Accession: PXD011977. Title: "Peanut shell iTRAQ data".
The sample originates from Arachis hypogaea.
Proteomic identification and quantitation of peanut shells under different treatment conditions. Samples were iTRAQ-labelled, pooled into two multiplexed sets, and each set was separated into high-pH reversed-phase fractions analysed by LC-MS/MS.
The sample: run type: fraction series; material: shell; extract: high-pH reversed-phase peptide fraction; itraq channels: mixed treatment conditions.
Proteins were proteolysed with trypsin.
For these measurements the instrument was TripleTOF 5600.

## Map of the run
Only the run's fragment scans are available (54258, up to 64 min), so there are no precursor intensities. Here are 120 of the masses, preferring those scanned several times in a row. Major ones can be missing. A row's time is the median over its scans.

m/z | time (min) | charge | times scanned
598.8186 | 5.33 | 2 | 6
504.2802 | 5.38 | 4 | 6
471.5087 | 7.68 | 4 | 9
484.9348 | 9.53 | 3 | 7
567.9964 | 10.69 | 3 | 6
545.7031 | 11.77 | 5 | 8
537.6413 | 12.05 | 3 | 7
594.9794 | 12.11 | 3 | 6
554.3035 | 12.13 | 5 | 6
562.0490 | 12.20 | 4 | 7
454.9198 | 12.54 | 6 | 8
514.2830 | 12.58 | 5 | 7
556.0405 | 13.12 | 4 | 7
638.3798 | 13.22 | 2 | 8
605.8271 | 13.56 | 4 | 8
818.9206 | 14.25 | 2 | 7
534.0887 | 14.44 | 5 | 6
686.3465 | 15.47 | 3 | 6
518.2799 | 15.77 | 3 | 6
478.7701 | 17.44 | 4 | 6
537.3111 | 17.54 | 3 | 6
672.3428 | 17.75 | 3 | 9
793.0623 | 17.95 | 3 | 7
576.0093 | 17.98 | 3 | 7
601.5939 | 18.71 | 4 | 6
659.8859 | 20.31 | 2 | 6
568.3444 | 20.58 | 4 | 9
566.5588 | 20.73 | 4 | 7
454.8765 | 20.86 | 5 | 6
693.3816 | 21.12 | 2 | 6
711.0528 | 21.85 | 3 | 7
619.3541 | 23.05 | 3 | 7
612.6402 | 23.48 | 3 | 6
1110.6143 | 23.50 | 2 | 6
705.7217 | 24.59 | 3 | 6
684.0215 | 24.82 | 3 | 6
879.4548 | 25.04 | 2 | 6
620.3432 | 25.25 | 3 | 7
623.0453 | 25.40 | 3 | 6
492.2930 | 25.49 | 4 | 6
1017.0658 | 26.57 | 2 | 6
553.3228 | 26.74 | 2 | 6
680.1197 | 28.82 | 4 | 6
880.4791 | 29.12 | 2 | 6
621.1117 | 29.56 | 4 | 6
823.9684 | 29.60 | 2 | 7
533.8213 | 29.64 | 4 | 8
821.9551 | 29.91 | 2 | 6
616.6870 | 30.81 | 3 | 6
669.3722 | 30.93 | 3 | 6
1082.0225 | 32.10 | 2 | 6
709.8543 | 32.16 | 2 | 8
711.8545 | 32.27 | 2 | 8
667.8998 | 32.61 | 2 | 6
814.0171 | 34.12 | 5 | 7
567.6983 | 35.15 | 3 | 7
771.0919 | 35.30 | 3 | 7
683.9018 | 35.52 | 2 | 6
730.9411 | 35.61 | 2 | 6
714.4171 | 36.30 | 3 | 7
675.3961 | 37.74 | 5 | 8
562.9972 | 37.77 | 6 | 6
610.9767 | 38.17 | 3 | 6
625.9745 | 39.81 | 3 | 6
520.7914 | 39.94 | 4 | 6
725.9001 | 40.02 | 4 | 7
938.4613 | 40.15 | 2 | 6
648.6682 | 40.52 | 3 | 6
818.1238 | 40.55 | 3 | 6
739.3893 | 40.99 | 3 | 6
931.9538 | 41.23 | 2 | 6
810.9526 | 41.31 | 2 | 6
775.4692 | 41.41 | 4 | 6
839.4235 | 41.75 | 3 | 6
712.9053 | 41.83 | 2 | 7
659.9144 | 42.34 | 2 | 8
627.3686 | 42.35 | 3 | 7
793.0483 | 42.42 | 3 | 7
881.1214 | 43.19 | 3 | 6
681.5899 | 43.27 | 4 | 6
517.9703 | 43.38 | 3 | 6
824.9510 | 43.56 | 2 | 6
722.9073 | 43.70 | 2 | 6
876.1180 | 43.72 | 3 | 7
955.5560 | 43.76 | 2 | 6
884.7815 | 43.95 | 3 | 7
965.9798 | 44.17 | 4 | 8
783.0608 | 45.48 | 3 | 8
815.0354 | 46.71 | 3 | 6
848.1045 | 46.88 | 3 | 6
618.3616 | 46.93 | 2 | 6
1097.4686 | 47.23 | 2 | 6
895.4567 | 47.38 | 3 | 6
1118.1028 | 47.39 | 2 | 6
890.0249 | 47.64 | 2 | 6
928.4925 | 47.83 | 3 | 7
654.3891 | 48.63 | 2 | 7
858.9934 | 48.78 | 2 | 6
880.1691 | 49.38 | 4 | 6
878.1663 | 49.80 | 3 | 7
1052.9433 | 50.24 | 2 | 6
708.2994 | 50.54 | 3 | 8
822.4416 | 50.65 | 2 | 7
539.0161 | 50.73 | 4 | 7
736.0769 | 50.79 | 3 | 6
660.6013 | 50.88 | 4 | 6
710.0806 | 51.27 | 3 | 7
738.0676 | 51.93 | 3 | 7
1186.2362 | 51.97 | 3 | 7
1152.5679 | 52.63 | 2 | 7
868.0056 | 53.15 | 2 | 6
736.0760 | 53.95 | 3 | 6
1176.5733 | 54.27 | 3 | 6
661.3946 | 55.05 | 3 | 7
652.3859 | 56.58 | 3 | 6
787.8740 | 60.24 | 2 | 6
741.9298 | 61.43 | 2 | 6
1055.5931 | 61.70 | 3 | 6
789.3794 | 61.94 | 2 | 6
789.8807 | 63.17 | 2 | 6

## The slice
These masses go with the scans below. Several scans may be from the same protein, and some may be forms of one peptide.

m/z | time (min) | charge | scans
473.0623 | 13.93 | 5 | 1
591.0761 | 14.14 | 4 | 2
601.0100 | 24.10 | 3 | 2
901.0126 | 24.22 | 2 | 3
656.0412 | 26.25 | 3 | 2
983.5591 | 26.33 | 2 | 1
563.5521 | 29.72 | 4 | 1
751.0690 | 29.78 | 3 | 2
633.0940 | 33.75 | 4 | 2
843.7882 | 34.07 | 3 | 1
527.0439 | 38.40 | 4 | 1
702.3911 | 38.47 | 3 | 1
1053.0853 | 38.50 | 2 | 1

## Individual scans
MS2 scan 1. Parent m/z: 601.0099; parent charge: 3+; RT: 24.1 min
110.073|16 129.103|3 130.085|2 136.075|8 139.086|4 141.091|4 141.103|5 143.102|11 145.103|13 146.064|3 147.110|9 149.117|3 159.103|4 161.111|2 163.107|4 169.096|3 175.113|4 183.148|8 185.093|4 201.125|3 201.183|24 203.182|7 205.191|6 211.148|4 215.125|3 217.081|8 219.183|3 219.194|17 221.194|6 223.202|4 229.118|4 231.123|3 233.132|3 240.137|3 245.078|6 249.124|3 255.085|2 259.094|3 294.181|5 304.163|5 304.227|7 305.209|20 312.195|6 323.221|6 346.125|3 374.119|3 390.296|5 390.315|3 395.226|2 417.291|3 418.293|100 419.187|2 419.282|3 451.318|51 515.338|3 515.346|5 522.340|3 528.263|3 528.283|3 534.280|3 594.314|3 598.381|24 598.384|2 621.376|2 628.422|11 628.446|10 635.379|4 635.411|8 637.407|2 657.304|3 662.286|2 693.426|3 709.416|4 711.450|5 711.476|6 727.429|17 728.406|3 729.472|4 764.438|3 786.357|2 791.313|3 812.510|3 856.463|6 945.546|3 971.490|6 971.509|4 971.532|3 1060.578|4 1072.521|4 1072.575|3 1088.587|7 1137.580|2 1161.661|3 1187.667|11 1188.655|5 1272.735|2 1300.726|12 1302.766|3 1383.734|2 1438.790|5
Fragment ions: b1 418.293 | y1 451.318 | cleaved tag 305.209 | y3 727.429 | b3 628.422 | y4 856.463 | y5 971.490 | b4-H2O 711.476 | a1 390.296 | b2 515.346 | b4 729.472 | y3-H2O 709.416 | y6 1072.521 | int(N(+0.98)EE) 374.119 | y6-NH3++ 528.263 | b5-H2O 812.510 | int(PLTTN(+0.98)E) 657.304 | b6 945.546 | y9 1383.734 | y2 598.384
Proposed sequence: (+304.21)-LPLTTN(+0.98)EEFK(+304.21) (secure, 99%)
Source protein: methylmalonate-semialdehyde dehydrogenase (CoA acylating) (Ahy_B03g063331, A0A444ZX37)

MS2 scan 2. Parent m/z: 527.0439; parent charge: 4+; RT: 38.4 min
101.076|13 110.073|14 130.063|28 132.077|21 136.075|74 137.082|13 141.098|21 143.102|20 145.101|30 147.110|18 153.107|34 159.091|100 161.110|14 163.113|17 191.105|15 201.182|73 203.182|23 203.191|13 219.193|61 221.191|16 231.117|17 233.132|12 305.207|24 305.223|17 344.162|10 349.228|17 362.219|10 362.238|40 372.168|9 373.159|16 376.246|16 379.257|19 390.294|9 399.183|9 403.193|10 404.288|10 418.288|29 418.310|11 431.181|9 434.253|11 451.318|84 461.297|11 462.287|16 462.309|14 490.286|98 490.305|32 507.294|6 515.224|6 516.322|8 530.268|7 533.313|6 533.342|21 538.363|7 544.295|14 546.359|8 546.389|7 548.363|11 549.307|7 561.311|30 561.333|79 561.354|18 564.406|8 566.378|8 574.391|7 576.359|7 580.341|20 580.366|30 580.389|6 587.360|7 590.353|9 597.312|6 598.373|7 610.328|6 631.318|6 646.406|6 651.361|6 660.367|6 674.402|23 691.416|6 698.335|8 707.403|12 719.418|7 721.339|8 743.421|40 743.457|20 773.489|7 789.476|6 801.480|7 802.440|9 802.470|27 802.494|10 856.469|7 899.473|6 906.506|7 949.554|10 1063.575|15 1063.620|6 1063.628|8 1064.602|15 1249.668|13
Fragment ions: imm. W 159.091 | b2 490.286 | y1 451.318 | b3 561.333 | imm. Y 136.075 | b1 362.238 | y3 743.421 | y2 580.366 | b5 802.470 | b4 674.402 | a3 533.342 | b7 1063.575 | b3-NH3 544.295 | b8 1249.668 | b6 949.554
Proposed sequence: (+304.21)-GQALQFNWLYEK(+304.21) (secure, 99%)
Source protein: Nudix hydrolase domain-containing protein (Ahy_A04g021623, A0A445DL13)

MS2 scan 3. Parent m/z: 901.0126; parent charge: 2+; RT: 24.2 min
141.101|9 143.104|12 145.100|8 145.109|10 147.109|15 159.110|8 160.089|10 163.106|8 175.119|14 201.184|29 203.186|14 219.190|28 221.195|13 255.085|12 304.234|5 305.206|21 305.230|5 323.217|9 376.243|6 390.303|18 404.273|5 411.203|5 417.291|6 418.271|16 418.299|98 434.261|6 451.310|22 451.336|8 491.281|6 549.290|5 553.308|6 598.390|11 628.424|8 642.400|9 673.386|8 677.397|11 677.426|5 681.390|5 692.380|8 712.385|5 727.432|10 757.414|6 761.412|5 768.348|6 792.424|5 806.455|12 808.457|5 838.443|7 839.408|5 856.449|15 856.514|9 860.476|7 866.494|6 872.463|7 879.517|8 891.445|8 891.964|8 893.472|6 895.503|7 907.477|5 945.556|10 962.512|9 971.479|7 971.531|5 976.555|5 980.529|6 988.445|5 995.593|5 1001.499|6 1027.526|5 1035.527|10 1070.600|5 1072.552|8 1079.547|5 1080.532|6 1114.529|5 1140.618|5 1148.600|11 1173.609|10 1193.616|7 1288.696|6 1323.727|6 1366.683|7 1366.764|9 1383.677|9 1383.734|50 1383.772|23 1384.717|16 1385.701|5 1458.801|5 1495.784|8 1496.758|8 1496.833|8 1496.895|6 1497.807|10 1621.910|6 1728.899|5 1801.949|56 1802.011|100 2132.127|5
The same neutral mass as scan 1, at another charge and at about the same time. The peaks in common include that scan's b1, b6, y2, y3 and y9.
Fragment ions: b1 418.299 | y9 1383.734 | a1 390.303 | y2 598.390 | b6 945.556 | y7 1173.609 | y3 727.432 | y6 1072.552 | y9++ 692.380
Proposed sequence: (+304.21)-LPLTTN(+0.98)EEFK(+304.21) (probable, 95%)
Source protein: methylmalonate-semialdehyde dehydrogenase (CoA acylating) (Ahy_B03g063331, A0A444ZX37)

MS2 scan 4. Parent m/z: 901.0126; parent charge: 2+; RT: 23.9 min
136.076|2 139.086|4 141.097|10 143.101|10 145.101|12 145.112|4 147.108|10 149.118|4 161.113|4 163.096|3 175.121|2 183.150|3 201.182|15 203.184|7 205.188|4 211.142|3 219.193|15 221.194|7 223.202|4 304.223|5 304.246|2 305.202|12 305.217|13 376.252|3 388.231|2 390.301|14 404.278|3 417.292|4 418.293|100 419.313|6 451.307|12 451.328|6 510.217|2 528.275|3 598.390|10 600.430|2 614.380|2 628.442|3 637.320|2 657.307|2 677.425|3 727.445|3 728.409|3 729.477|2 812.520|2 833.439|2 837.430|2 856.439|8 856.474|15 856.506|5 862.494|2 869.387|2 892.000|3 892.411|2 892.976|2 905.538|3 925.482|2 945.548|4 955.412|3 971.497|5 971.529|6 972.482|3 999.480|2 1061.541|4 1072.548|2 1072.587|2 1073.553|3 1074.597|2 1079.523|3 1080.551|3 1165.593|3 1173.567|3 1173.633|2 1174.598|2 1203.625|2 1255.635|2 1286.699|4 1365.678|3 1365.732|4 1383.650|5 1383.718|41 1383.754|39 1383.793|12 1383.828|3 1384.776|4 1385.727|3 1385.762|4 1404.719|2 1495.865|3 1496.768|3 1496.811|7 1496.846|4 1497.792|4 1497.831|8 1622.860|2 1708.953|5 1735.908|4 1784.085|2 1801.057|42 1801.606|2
The same precursor as scan 3 and at about the same time. Recurring here: that scan's b1, b6, y2, y6 and y9.
Fragment ions: b1 418.293 | y9 1383.718 | y4 856.474 | a1 390.301 | y2 598.390 | y5 971.497 | b6 945.548 | y8 1286.699 | y9-H2O 1365.732 | b3 628.442 | parent-H2O++ 892.000 | b8 1203.625 | b4 729.477 | int(PLTTN(+0.98)E) 657.307 | a3 600.430 | b7 1074.597 | b5-H2O 812.520 | y6 1072.548
Proposed sequence: (+304.21)-LPLTTN(+0.98)EEFK(+304.21) (secure, 99%)
Source protein: methylmalonate-semialdehyde dehydrogenase (CoA acylating) (Ahy_B03g063331, A0A444ZX37)

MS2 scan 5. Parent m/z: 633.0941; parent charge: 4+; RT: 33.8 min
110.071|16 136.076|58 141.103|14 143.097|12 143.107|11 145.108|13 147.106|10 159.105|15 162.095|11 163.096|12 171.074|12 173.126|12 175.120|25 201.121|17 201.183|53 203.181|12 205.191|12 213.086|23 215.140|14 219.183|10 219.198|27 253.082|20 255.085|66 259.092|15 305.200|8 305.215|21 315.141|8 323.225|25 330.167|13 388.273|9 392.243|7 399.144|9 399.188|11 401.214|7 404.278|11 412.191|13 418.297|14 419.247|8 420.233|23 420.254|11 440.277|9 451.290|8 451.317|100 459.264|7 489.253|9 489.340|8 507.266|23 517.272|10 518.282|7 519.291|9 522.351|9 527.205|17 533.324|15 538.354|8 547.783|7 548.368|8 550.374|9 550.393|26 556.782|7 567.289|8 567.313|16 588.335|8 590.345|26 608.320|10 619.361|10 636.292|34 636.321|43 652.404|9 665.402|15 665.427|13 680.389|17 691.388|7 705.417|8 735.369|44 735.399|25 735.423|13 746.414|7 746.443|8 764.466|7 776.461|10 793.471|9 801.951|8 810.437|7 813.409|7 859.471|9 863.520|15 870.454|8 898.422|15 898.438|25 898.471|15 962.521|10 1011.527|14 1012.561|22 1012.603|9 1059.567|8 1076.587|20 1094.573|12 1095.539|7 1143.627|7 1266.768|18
Fragment ions: y1 451.317 | imm. Y 136.076 | b4 735.369 | b3 636.321 | y2 550.393 | b5 898.438 | b2 507.266 | y7 1076.587 | int(PDAQD) 527.205 | y3 665.402 | b6 1011.527 | int(TVE) 330.167 | b7-H2O 1094.573 | a3 608.320 | y6-NH3 962.521 | y4 793.471 | b2-H2O 489.253 | a5 870.454 | y7-NH3 1059.567 | b1 392.243
Proposed sequence: (+304.21)-SDEVYITVELPDAQDVK(+304.21) (secure, 99%)
Source protein: Co-chaperone protein p23 (Ahy_A09g041594, A0A445BD75)

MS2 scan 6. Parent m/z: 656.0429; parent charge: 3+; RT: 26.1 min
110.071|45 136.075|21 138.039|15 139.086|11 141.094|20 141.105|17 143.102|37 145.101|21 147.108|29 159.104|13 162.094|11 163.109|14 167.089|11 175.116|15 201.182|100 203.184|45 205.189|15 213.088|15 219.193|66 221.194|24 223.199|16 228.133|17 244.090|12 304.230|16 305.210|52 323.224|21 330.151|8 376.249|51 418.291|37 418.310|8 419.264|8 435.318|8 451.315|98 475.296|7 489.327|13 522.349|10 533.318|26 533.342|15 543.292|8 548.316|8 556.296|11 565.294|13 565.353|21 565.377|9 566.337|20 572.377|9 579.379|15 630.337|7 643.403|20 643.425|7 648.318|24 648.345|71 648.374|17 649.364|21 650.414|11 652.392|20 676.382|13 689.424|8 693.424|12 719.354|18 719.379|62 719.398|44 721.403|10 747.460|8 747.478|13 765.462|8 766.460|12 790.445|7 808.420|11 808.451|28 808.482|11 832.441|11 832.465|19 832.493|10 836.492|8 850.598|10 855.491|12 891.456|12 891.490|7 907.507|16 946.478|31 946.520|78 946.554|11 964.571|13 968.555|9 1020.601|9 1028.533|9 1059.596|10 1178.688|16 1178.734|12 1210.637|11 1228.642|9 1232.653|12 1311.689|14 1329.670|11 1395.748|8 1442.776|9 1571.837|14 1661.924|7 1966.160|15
Fragment ions: y1 451.315 | b6 946.520 | b3 648.345 | b4 719.379 | cleaved tag 305.210 | b1 418.291 | y4 808.451 | b2 533.318 | y2 565.353 | b5 832.465 | y5 907.507 | y3-NH3 676.382 | y3 693.424 | b7 1059.596 | y6 1020.601 | b3-H2O 630.337
Proposed sequence: (+304.21)-LDDAINIVN(+0.98)QNK(+304.21) (probable, 95%)
Source protein: methylmalonate-semialdehyde dehydrogenase (CoA acylating) (Ahy_B03g063331, A0A444ZX37)

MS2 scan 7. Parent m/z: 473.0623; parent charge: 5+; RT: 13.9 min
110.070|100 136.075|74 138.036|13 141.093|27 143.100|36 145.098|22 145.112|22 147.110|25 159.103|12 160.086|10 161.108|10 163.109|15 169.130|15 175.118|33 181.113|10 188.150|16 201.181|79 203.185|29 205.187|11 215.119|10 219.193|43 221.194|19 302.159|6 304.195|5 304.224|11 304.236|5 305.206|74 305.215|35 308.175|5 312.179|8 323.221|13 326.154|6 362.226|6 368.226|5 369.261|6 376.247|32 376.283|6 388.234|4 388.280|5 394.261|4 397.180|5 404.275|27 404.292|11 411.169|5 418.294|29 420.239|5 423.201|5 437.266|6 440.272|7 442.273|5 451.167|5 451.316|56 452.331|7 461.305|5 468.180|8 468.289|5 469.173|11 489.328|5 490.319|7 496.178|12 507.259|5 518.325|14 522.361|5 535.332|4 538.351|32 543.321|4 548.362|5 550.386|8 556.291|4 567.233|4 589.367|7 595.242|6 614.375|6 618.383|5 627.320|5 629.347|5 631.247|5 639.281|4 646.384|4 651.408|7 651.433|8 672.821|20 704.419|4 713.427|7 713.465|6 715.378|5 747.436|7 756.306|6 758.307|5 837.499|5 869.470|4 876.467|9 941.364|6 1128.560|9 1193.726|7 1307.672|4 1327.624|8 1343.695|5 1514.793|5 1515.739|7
Fragment ions: imm. H 110.070 | y1 451.316 | cleaved tag 305.215 | y2 538.351 | b1 404.275 | b10++ 672.821 | b2 518.325 | b8 1128.560 | b6 876.467 | y3 651.433 | b10-NH3 1327.624 | b5 747.436 | b3 589.367 | a2 490.319 | a1 376.283 | b4-NH3 629.347 | b4 646.384
Proposed sequence: (+304.21)-VNAGTEHDTDLGPVISK(+304.21) (secure, 99%)
Source protein: methylmalonate-semialdehyde dehydrogenase (CoA acylating) (Ahy_B03g063331, A0A444ZX37)

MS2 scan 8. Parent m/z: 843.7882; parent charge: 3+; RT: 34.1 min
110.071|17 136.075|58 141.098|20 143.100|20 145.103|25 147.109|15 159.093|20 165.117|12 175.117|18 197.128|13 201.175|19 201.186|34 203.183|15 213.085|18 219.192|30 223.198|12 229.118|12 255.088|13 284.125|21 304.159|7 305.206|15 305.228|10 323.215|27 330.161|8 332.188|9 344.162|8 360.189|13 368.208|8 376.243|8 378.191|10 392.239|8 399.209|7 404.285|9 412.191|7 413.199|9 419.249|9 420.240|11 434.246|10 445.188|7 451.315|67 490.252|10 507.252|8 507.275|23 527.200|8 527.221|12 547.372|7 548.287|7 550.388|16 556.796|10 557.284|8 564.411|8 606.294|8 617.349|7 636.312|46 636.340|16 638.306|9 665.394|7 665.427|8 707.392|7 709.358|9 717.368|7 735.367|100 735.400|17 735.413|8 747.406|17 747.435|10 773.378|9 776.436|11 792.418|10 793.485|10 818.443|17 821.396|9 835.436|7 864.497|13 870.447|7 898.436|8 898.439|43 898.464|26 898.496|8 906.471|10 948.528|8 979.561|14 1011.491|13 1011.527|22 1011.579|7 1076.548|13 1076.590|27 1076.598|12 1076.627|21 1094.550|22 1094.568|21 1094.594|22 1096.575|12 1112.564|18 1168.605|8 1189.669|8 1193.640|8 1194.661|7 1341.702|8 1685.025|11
The same neutral mass as scan 5, at another charge and at about the same time. Recurring here: scan 5's b2, b3, b5, b6, y1, y2, y4 and y7.
Fragment ions: y1 451.315 | imm. Y 136.075 | b3 636.312 | b5 898.439 | y7 1076.590 | b2 507.275 | b6 1011.527 | b7-H2O 1094.568 | int(PDA) 284.125 | b7 1112.564 | y2 550.388 | y5 864.497 | y4-NH3 776.436 | y4 793.485 | y3 665.427 | b1 392.239 | y8 1189.669 | b8-H2O 1193.640 | b4-H2O 717.368 | a5 870.447
Proposed sequence: (+304.21)-SDEVYITVELPDAQDVK(+304.21) (secure, 99%)
Source protein: Co-chaperone protein p23 (Ahy_A09g041594, A0A445BD75)

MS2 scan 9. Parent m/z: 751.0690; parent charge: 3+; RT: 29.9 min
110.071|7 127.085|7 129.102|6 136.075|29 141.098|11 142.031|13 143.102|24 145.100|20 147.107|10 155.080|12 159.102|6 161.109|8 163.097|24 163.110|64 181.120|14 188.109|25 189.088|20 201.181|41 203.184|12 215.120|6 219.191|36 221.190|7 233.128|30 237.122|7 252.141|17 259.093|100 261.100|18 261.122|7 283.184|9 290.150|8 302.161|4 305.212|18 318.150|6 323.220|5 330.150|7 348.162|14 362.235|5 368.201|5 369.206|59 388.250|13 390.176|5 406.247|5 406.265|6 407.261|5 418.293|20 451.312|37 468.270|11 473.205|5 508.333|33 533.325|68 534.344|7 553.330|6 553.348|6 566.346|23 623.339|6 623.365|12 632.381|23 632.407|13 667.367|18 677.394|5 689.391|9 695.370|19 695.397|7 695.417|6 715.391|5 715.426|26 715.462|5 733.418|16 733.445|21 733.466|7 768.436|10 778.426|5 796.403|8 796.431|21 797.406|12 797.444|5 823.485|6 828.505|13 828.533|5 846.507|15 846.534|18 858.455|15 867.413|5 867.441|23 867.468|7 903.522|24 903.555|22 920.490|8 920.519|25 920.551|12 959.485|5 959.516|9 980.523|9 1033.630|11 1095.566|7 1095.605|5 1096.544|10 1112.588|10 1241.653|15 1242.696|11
Fragment ions: b2 533.325 | y1 451.312 | imm. Y 136.075 | b4-H2O 715.426 | b3 632.381 | y2 566.346 | b6 903.555 | b4 733.445 | b1 418.293 | b5 846.534 | cleaved tag 305.212 | y4 858.455 | b5-H2O 828.505 | y3 695.397 | y5 959.485
Proposed sequence: (+304.21)-LDVTIGPYETYEDK(+304.21) (secure, 99%)
Source protein: Nudix hydrolase domain-containing protein (Ahy_A04g021623, A0A445DL13)

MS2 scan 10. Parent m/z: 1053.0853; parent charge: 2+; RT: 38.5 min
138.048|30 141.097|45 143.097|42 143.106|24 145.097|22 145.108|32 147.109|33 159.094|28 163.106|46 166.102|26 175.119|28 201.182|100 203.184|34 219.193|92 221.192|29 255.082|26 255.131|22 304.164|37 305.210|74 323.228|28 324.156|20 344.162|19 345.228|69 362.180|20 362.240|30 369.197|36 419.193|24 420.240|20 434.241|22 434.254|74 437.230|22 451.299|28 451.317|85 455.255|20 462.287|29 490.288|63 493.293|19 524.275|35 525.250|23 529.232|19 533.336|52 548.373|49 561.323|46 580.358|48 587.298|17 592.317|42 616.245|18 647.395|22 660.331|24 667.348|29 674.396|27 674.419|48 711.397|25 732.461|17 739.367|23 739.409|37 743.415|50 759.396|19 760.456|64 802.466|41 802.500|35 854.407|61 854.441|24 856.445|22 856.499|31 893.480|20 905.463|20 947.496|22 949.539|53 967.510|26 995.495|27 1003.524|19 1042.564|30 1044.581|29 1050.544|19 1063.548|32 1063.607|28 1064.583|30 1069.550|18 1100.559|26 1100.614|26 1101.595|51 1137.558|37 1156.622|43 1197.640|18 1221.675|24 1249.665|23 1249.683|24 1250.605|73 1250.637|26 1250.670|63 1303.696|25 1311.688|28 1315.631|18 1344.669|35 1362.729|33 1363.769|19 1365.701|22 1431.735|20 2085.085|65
The same neutral mass as scan 2, in a different charge state and at about the same time. Recurring here: scan 2's b2, b3, b5, b6, b8, y1, y2 and y3.
Fragment ions: y1 451.317 | cleaved tag 305.210 | b2 490.288 | b6 949.539 | a3 533.336 | y3 743.415 | b4 674.419 | y2 580.358 | b3 561.323 | y6 1156.622 | b5 802.466 | b9 1362.729 | y4 856.499 | b1 362.240 | y5 1042.564 | a2 462.287 | parent-NH3++ 1044.581 | imm. W 159.094 | y7 1303.696 | b8 1249.665 | y8 1431.735
Proposed sequence: (+304.21)-GQALQFNWLYEK(+304.21) (secure, 99%)
Source protein: Nudix hydrolase domain-containing protein (Ahy_A04g021623, A0A445DL13)

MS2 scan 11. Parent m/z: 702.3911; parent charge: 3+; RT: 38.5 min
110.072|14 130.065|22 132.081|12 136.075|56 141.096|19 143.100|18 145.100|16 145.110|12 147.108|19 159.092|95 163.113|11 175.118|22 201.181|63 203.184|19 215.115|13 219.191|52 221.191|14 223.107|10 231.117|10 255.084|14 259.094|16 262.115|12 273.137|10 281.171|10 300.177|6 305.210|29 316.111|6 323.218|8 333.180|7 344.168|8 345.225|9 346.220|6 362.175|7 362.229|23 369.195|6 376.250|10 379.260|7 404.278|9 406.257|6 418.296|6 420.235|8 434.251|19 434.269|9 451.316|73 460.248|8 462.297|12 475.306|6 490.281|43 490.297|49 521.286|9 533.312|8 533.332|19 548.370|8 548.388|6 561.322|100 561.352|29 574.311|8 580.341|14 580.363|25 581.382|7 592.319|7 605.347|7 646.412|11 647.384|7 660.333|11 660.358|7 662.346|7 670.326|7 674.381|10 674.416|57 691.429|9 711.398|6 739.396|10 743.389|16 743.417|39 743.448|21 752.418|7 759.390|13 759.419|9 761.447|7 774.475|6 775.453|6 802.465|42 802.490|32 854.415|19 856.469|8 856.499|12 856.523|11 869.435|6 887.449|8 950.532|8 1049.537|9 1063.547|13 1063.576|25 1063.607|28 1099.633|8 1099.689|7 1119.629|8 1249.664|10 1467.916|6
Same neutral mass as scan 10, at another charge and at about the same time. Recurring here: scan 10's b3, b4, b5, b8, y1, y2, y3 and y4.
Fragment ions: b3 561.322 | imm. W 159.092 | y1 451.316 | b4 674.416 | imm. Y 136.075 | b2 490.297 | b5 802.465 | y3 743.417 | cleaved tag 305.210 | b7 1063.576 | y2 580.363 | b1 362.229 | a3 533.332 | a2 462.297 | y4 856.499 | a4 646.412 | b8 1249.664 | y4-NH3++ 420.235 | int(ALQF) 460.248 | a5 774.475
Proposed sequence: (+304.21)-GQALQFNWLYEK(+304.21) (secure, 99%)
Source protein: Nudix hydrolase domain-containing protein (Ahy_A04g021623, A0A445DL13)

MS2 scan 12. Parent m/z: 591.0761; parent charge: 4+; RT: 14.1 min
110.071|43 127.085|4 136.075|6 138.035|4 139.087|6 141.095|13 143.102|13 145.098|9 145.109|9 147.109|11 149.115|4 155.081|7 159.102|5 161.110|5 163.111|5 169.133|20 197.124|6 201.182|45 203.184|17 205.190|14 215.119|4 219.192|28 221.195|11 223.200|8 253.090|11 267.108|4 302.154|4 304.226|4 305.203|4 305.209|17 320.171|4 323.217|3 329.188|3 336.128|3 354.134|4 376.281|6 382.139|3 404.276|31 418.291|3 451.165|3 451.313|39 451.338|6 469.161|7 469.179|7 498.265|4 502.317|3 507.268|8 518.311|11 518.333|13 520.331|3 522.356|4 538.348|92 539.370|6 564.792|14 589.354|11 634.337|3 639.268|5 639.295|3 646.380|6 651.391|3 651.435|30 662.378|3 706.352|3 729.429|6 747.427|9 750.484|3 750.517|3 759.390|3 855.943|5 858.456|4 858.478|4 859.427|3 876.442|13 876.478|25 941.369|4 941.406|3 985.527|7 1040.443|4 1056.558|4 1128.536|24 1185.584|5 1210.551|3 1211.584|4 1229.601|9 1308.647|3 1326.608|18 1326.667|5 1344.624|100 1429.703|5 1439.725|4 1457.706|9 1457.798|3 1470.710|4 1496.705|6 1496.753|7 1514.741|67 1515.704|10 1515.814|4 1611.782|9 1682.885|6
The same neutral mass as scan 7, in a different charge state and at about the same time. Shared peaks include scan 7's b2, b3, b4, b5, b6, y1, y2 and y3.
Fragment ions: b10 1344.624 | y2 538.348 | b12 1514.741 | imm. H 110.071 | y1 451.313 | b1 404.276 | y3 651.435 | b6 876.478 | b10-H2O 1326.608 | cleaved tag 305.209 | b8++ 564.792 | b2 518.333 | int(HD) 253.090 | b3 589.354 | b13 1611.782 | b9 1229.601 | b5 747.427 | b11 1457.706 | b7++ 507.268 | int(GP) 155.081 | b5-H2O 729.429 | b12-H2O 1496.705 | a1 376.281 | b4 646.380 | b14++ 855.943 | int(GP-CO) 127.085 | b11-H2O 1439.725 | int(EH) 267.108 | b7-H2O++ 498.265 | b9-H2O 1211.584 | y13++ 858.456 | y2-H2O 520.331 | y4 750.517
Proposed sequence: (+304.21)-VNAGTEHDTDLGPVISK(+304.21) (secure, 99%)
Source protein: methylmalonate-semialdehyde dehydrogenase (CoA acylating) (Ahy_B03g063331, A0A444ZX37)

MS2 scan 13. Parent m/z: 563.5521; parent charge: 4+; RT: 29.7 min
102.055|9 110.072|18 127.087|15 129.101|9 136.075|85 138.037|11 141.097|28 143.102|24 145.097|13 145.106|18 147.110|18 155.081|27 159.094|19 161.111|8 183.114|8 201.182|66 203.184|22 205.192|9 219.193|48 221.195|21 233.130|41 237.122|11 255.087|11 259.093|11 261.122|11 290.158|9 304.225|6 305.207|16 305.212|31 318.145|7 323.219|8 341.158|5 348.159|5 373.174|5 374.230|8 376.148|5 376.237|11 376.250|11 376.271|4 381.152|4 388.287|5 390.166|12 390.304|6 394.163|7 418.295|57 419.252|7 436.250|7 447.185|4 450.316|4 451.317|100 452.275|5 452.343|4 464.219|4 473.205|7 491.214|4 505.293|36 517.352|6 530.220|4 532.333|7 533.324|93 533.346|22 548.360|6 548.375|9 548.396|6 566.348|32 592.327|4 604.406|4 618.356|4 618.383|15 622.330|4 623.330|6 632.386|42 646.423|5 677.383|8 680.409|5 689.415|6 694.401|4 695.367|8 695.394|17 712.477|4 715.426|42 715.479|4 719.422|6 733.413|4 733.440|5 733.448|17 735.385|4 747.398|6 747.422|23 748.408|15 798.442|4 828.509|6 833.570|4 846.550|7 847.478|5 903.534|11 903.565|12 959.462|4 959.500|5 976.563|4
Same neutral mass as scan 9, at another charge and at about the same time. The peaks in common include scan 9's b1, b2, b3, b4, y1, y2, y3 and y5.
Fragment ions: y1 451.317 | b2 533.324 | imm. Y 136.075 | b1 418.295 | b4-H2O 715.426 | b3 632.386 | y2 566.348 | cleaved tag 305.212 | y3 695.394 | int(PYE) 390.166 | b6 903.534 | imm. E 102.055 | y3-H2O 677.383 | int(GPY) 318.145 | int(YET) 394.163 | a1 390.304 | b5-H2O 828.509 | y5 959.500 | b4 733.440 | int(YET-H2O) 376.148 | a3 604.406 | int(GPYE) 447.185 | int(PYET) 491.214
Proposed sequence: (+304.21)-LDVTIGPYETYEDK(+304.21) (secure, 99%)
Source protein: Nudix hydrolase domain-containing protein (Ahy_A04g021623, A0A445DL13)

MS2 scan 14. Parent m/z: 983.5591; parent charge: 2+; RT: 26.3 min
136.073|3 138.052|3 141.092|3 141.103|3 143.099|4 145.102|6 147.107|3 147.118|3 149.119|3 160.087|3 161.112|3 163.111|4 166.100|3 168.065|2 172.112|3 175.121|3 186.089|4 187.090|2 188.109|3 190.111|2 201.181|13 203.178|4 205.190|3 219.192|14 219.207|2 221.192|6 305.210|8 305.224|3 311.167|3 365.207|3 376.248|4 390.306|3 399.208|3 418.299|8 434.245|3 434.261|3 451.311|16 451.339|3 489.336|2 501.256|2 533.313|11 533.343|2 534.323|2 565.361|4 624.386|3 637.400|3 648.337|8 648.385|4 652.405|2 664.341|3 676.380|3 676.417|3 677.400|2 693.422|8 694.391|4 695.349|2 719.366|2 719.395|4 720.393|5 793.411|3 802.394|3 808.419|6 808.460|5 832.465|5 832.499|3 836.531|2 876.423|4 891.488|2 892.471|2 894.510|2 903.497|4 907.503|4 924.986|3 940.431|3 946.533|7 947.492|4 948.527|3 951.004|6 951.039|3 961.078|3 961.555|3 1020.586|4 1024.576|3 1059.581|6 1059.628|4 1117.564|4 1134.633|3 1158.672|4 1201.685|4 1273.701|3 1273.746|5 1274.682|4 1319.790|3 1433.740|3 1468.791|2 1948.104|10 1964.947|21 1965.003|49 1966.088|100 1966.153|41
Same neutral mass as scan 6, in a different charge state and at about the same time. The peaks in common include scan 6's b6, b7, y1, y2, y3, y4, y5 and y6.
Fragment ions: y1 451.311 | b2 533.313 | b1 418.299 | y3 693.422 | b6 946.533 | b7 1059.581 | b5 832.465 | y4 808.460 | y6 1020.586 | y2 565.361 | b8 1158.672 | b4 719.395 | y5 907.503 | y3-NH3 676.380 | b9 1273.701 | y7 1134.633 | a1 390.306
Proposed sequence: (+304.21)-LDDAINIVN(+0.98)QNK(+304.21) (probable, 95%)
Source protein: methylmalonate-semialdehyde dehydrogenase (CoA acylating) (Ahy_B03g063331, A0A444ZX37)

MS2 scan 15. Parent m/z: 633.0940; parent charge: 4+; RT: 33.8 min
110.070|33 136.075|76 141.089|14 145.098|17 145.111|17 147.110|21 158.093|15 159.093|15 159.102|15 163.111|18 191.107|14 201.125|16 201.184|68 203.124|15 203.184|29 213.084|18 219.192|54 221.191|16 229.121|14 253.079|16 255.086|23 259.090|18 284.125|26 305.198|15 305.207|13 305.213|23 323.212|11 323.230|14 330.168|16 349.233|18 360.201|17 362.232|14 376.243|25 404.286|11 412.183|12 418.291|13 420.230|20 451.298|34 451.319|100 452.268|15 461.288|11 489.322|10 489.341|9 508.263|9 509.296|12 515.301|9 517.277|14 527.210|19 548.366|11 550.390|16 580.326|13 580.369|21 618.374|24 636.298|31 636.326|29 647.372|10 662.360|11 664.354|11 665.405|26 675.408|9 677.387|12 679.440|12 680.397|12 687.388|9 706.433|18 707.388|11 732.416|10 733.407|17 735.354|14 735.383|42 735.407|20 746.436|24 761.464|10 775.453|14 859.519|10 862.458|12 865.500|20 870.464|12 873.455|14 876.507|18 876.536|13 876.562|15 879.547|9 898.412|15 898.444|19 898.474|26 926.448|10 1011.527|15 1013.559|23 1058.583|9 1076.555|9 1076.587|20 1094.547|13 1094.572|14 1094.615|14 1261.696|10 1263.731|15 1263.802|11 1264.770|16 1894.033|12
The same precursor as scan 5 and at about the same time. Recurring here: scan 5's b3, b4, b5, b6, y1, y2, y3 and y7.
Fragment ions: y1 451.319 | imm. Y 136.075 | b4 735.383 | b3 636.326 | y3 665.405 | int(PDA) 284.125 | cleaved tag 305.213 | y7 1076.587 | b5 898.444 | int(PDAQD) 527.210 | y2 550.390 | int(TVE) 330.168 | b6 1011.527 | y4-H2O 775.453 | b7-H2O 1094.572 | y14 1894.033 | int(PDAQ) 412.183 | a4 707.388 | y7-H2O 1058.583
Proposed sequence: (+304.21)-SDEVYITVELPDAQDVK(+304.21) (secure, 99%)
Source protein: Co-chaperone protein p23 (Ahy_A09g041594, A0A445BD75)

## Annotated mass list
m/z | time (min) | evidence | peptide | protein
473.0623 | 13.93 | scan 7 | (+304.21)-VNAGTEHDTDLGPVISK(+304.21) | methylmalonate-semialdehyde dehydrogenase (CoA acylating) (A0A444ZX37)
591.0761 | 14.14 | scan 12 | (+304.21)-VNAGTEHDTDLGPVISK(+304.21) | methylmalonate-semialdehyde dehydrogenase (CoA acylating) (A0A444ZX37)
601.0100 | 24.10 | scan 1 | (+304.21)-LPLTTN(+0.98)EEFK(+304.21) | methylmalonate-semialdehyde dehydrogenase (CoA acylating) (A0A444ZX37)
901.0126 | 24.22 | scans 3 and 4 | (+304.21)-LPLTTN(+0.98)EEFK(+304.21) | methylmalonate-semialdehyde dehydrogenase (CoA acylating) (A0A444ZX37)
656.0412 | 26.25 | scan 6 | (+304.21)-LDDAINIVN(+0.98)QNK(+304.21) | methylmalonate-semialdehyde dehydrogenase (CoA acylating) (A0A444ZX37)
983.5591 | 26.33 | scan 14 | (+304.21)-LDDAINIVN(+0.98)QNK(+304.21) | methylmalonate-semialdehyde dehydrogenase (CoA acylating) (A0A444ZX37)
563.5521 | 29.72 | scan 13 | (+304.21)-LDVTIGPYETYEDK(+304.21) | Nudix hydrolase domain-containing protein (A0A445DL13)
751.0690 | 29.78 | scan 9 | (+304.21)-LDVTIGPYETYEDK(+304.21) | Nudix hydrolase domain-containing protein (A0A445DL13)
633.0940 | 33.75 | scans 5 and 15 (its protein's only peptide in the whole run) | (+304.21)-SDEVYITVELPDAQDVK(+304.21) | Co-chaperone protein p23 (A0A445BD75) (rests on one peptide)
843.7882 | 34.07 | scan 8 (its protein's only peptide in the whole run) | (+304.21)-SDEVYITVELPDAQDVK(+304.21) | Co-chaperone protein p23 (A0A445BD75) (rests on one peptide)
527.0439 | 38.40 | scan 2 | (+304.21)-GQALQFNWLYEK(+304.21) | Nudix hydrolase domain-containing protein (A0A445DL13)
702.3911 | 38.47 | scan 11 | (+304.21)-GQALQFNWLYEK(+304.21) | Nudix hydrolase domain-containing protein (A0A445DL13)
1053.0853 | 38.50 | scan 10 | (+304.21)-GQALQFNWLYEK(+304.21) | Nudix hydrolase domain-containing protein (A0A445DL13)

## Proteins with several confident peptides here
- Scans 1, 3, 4, 6, 7, 12 and 14: 3 peptides of methylmalonate-semialdehyde dehydrogenase (CoA acylating) (Ahy_B03g063331, A0A444ZX37). These scans cover residues 74-83, 348-364 and 434-445 of its 539 residues.
- Scans 2, 9, 10, 11 and 13: 2 peptides of Nudix hydrolase domain-containing protein (Ahy_A04g021623, A0A445DL13). These scans cover residues 454-467 and 684-695 of its 798 residues.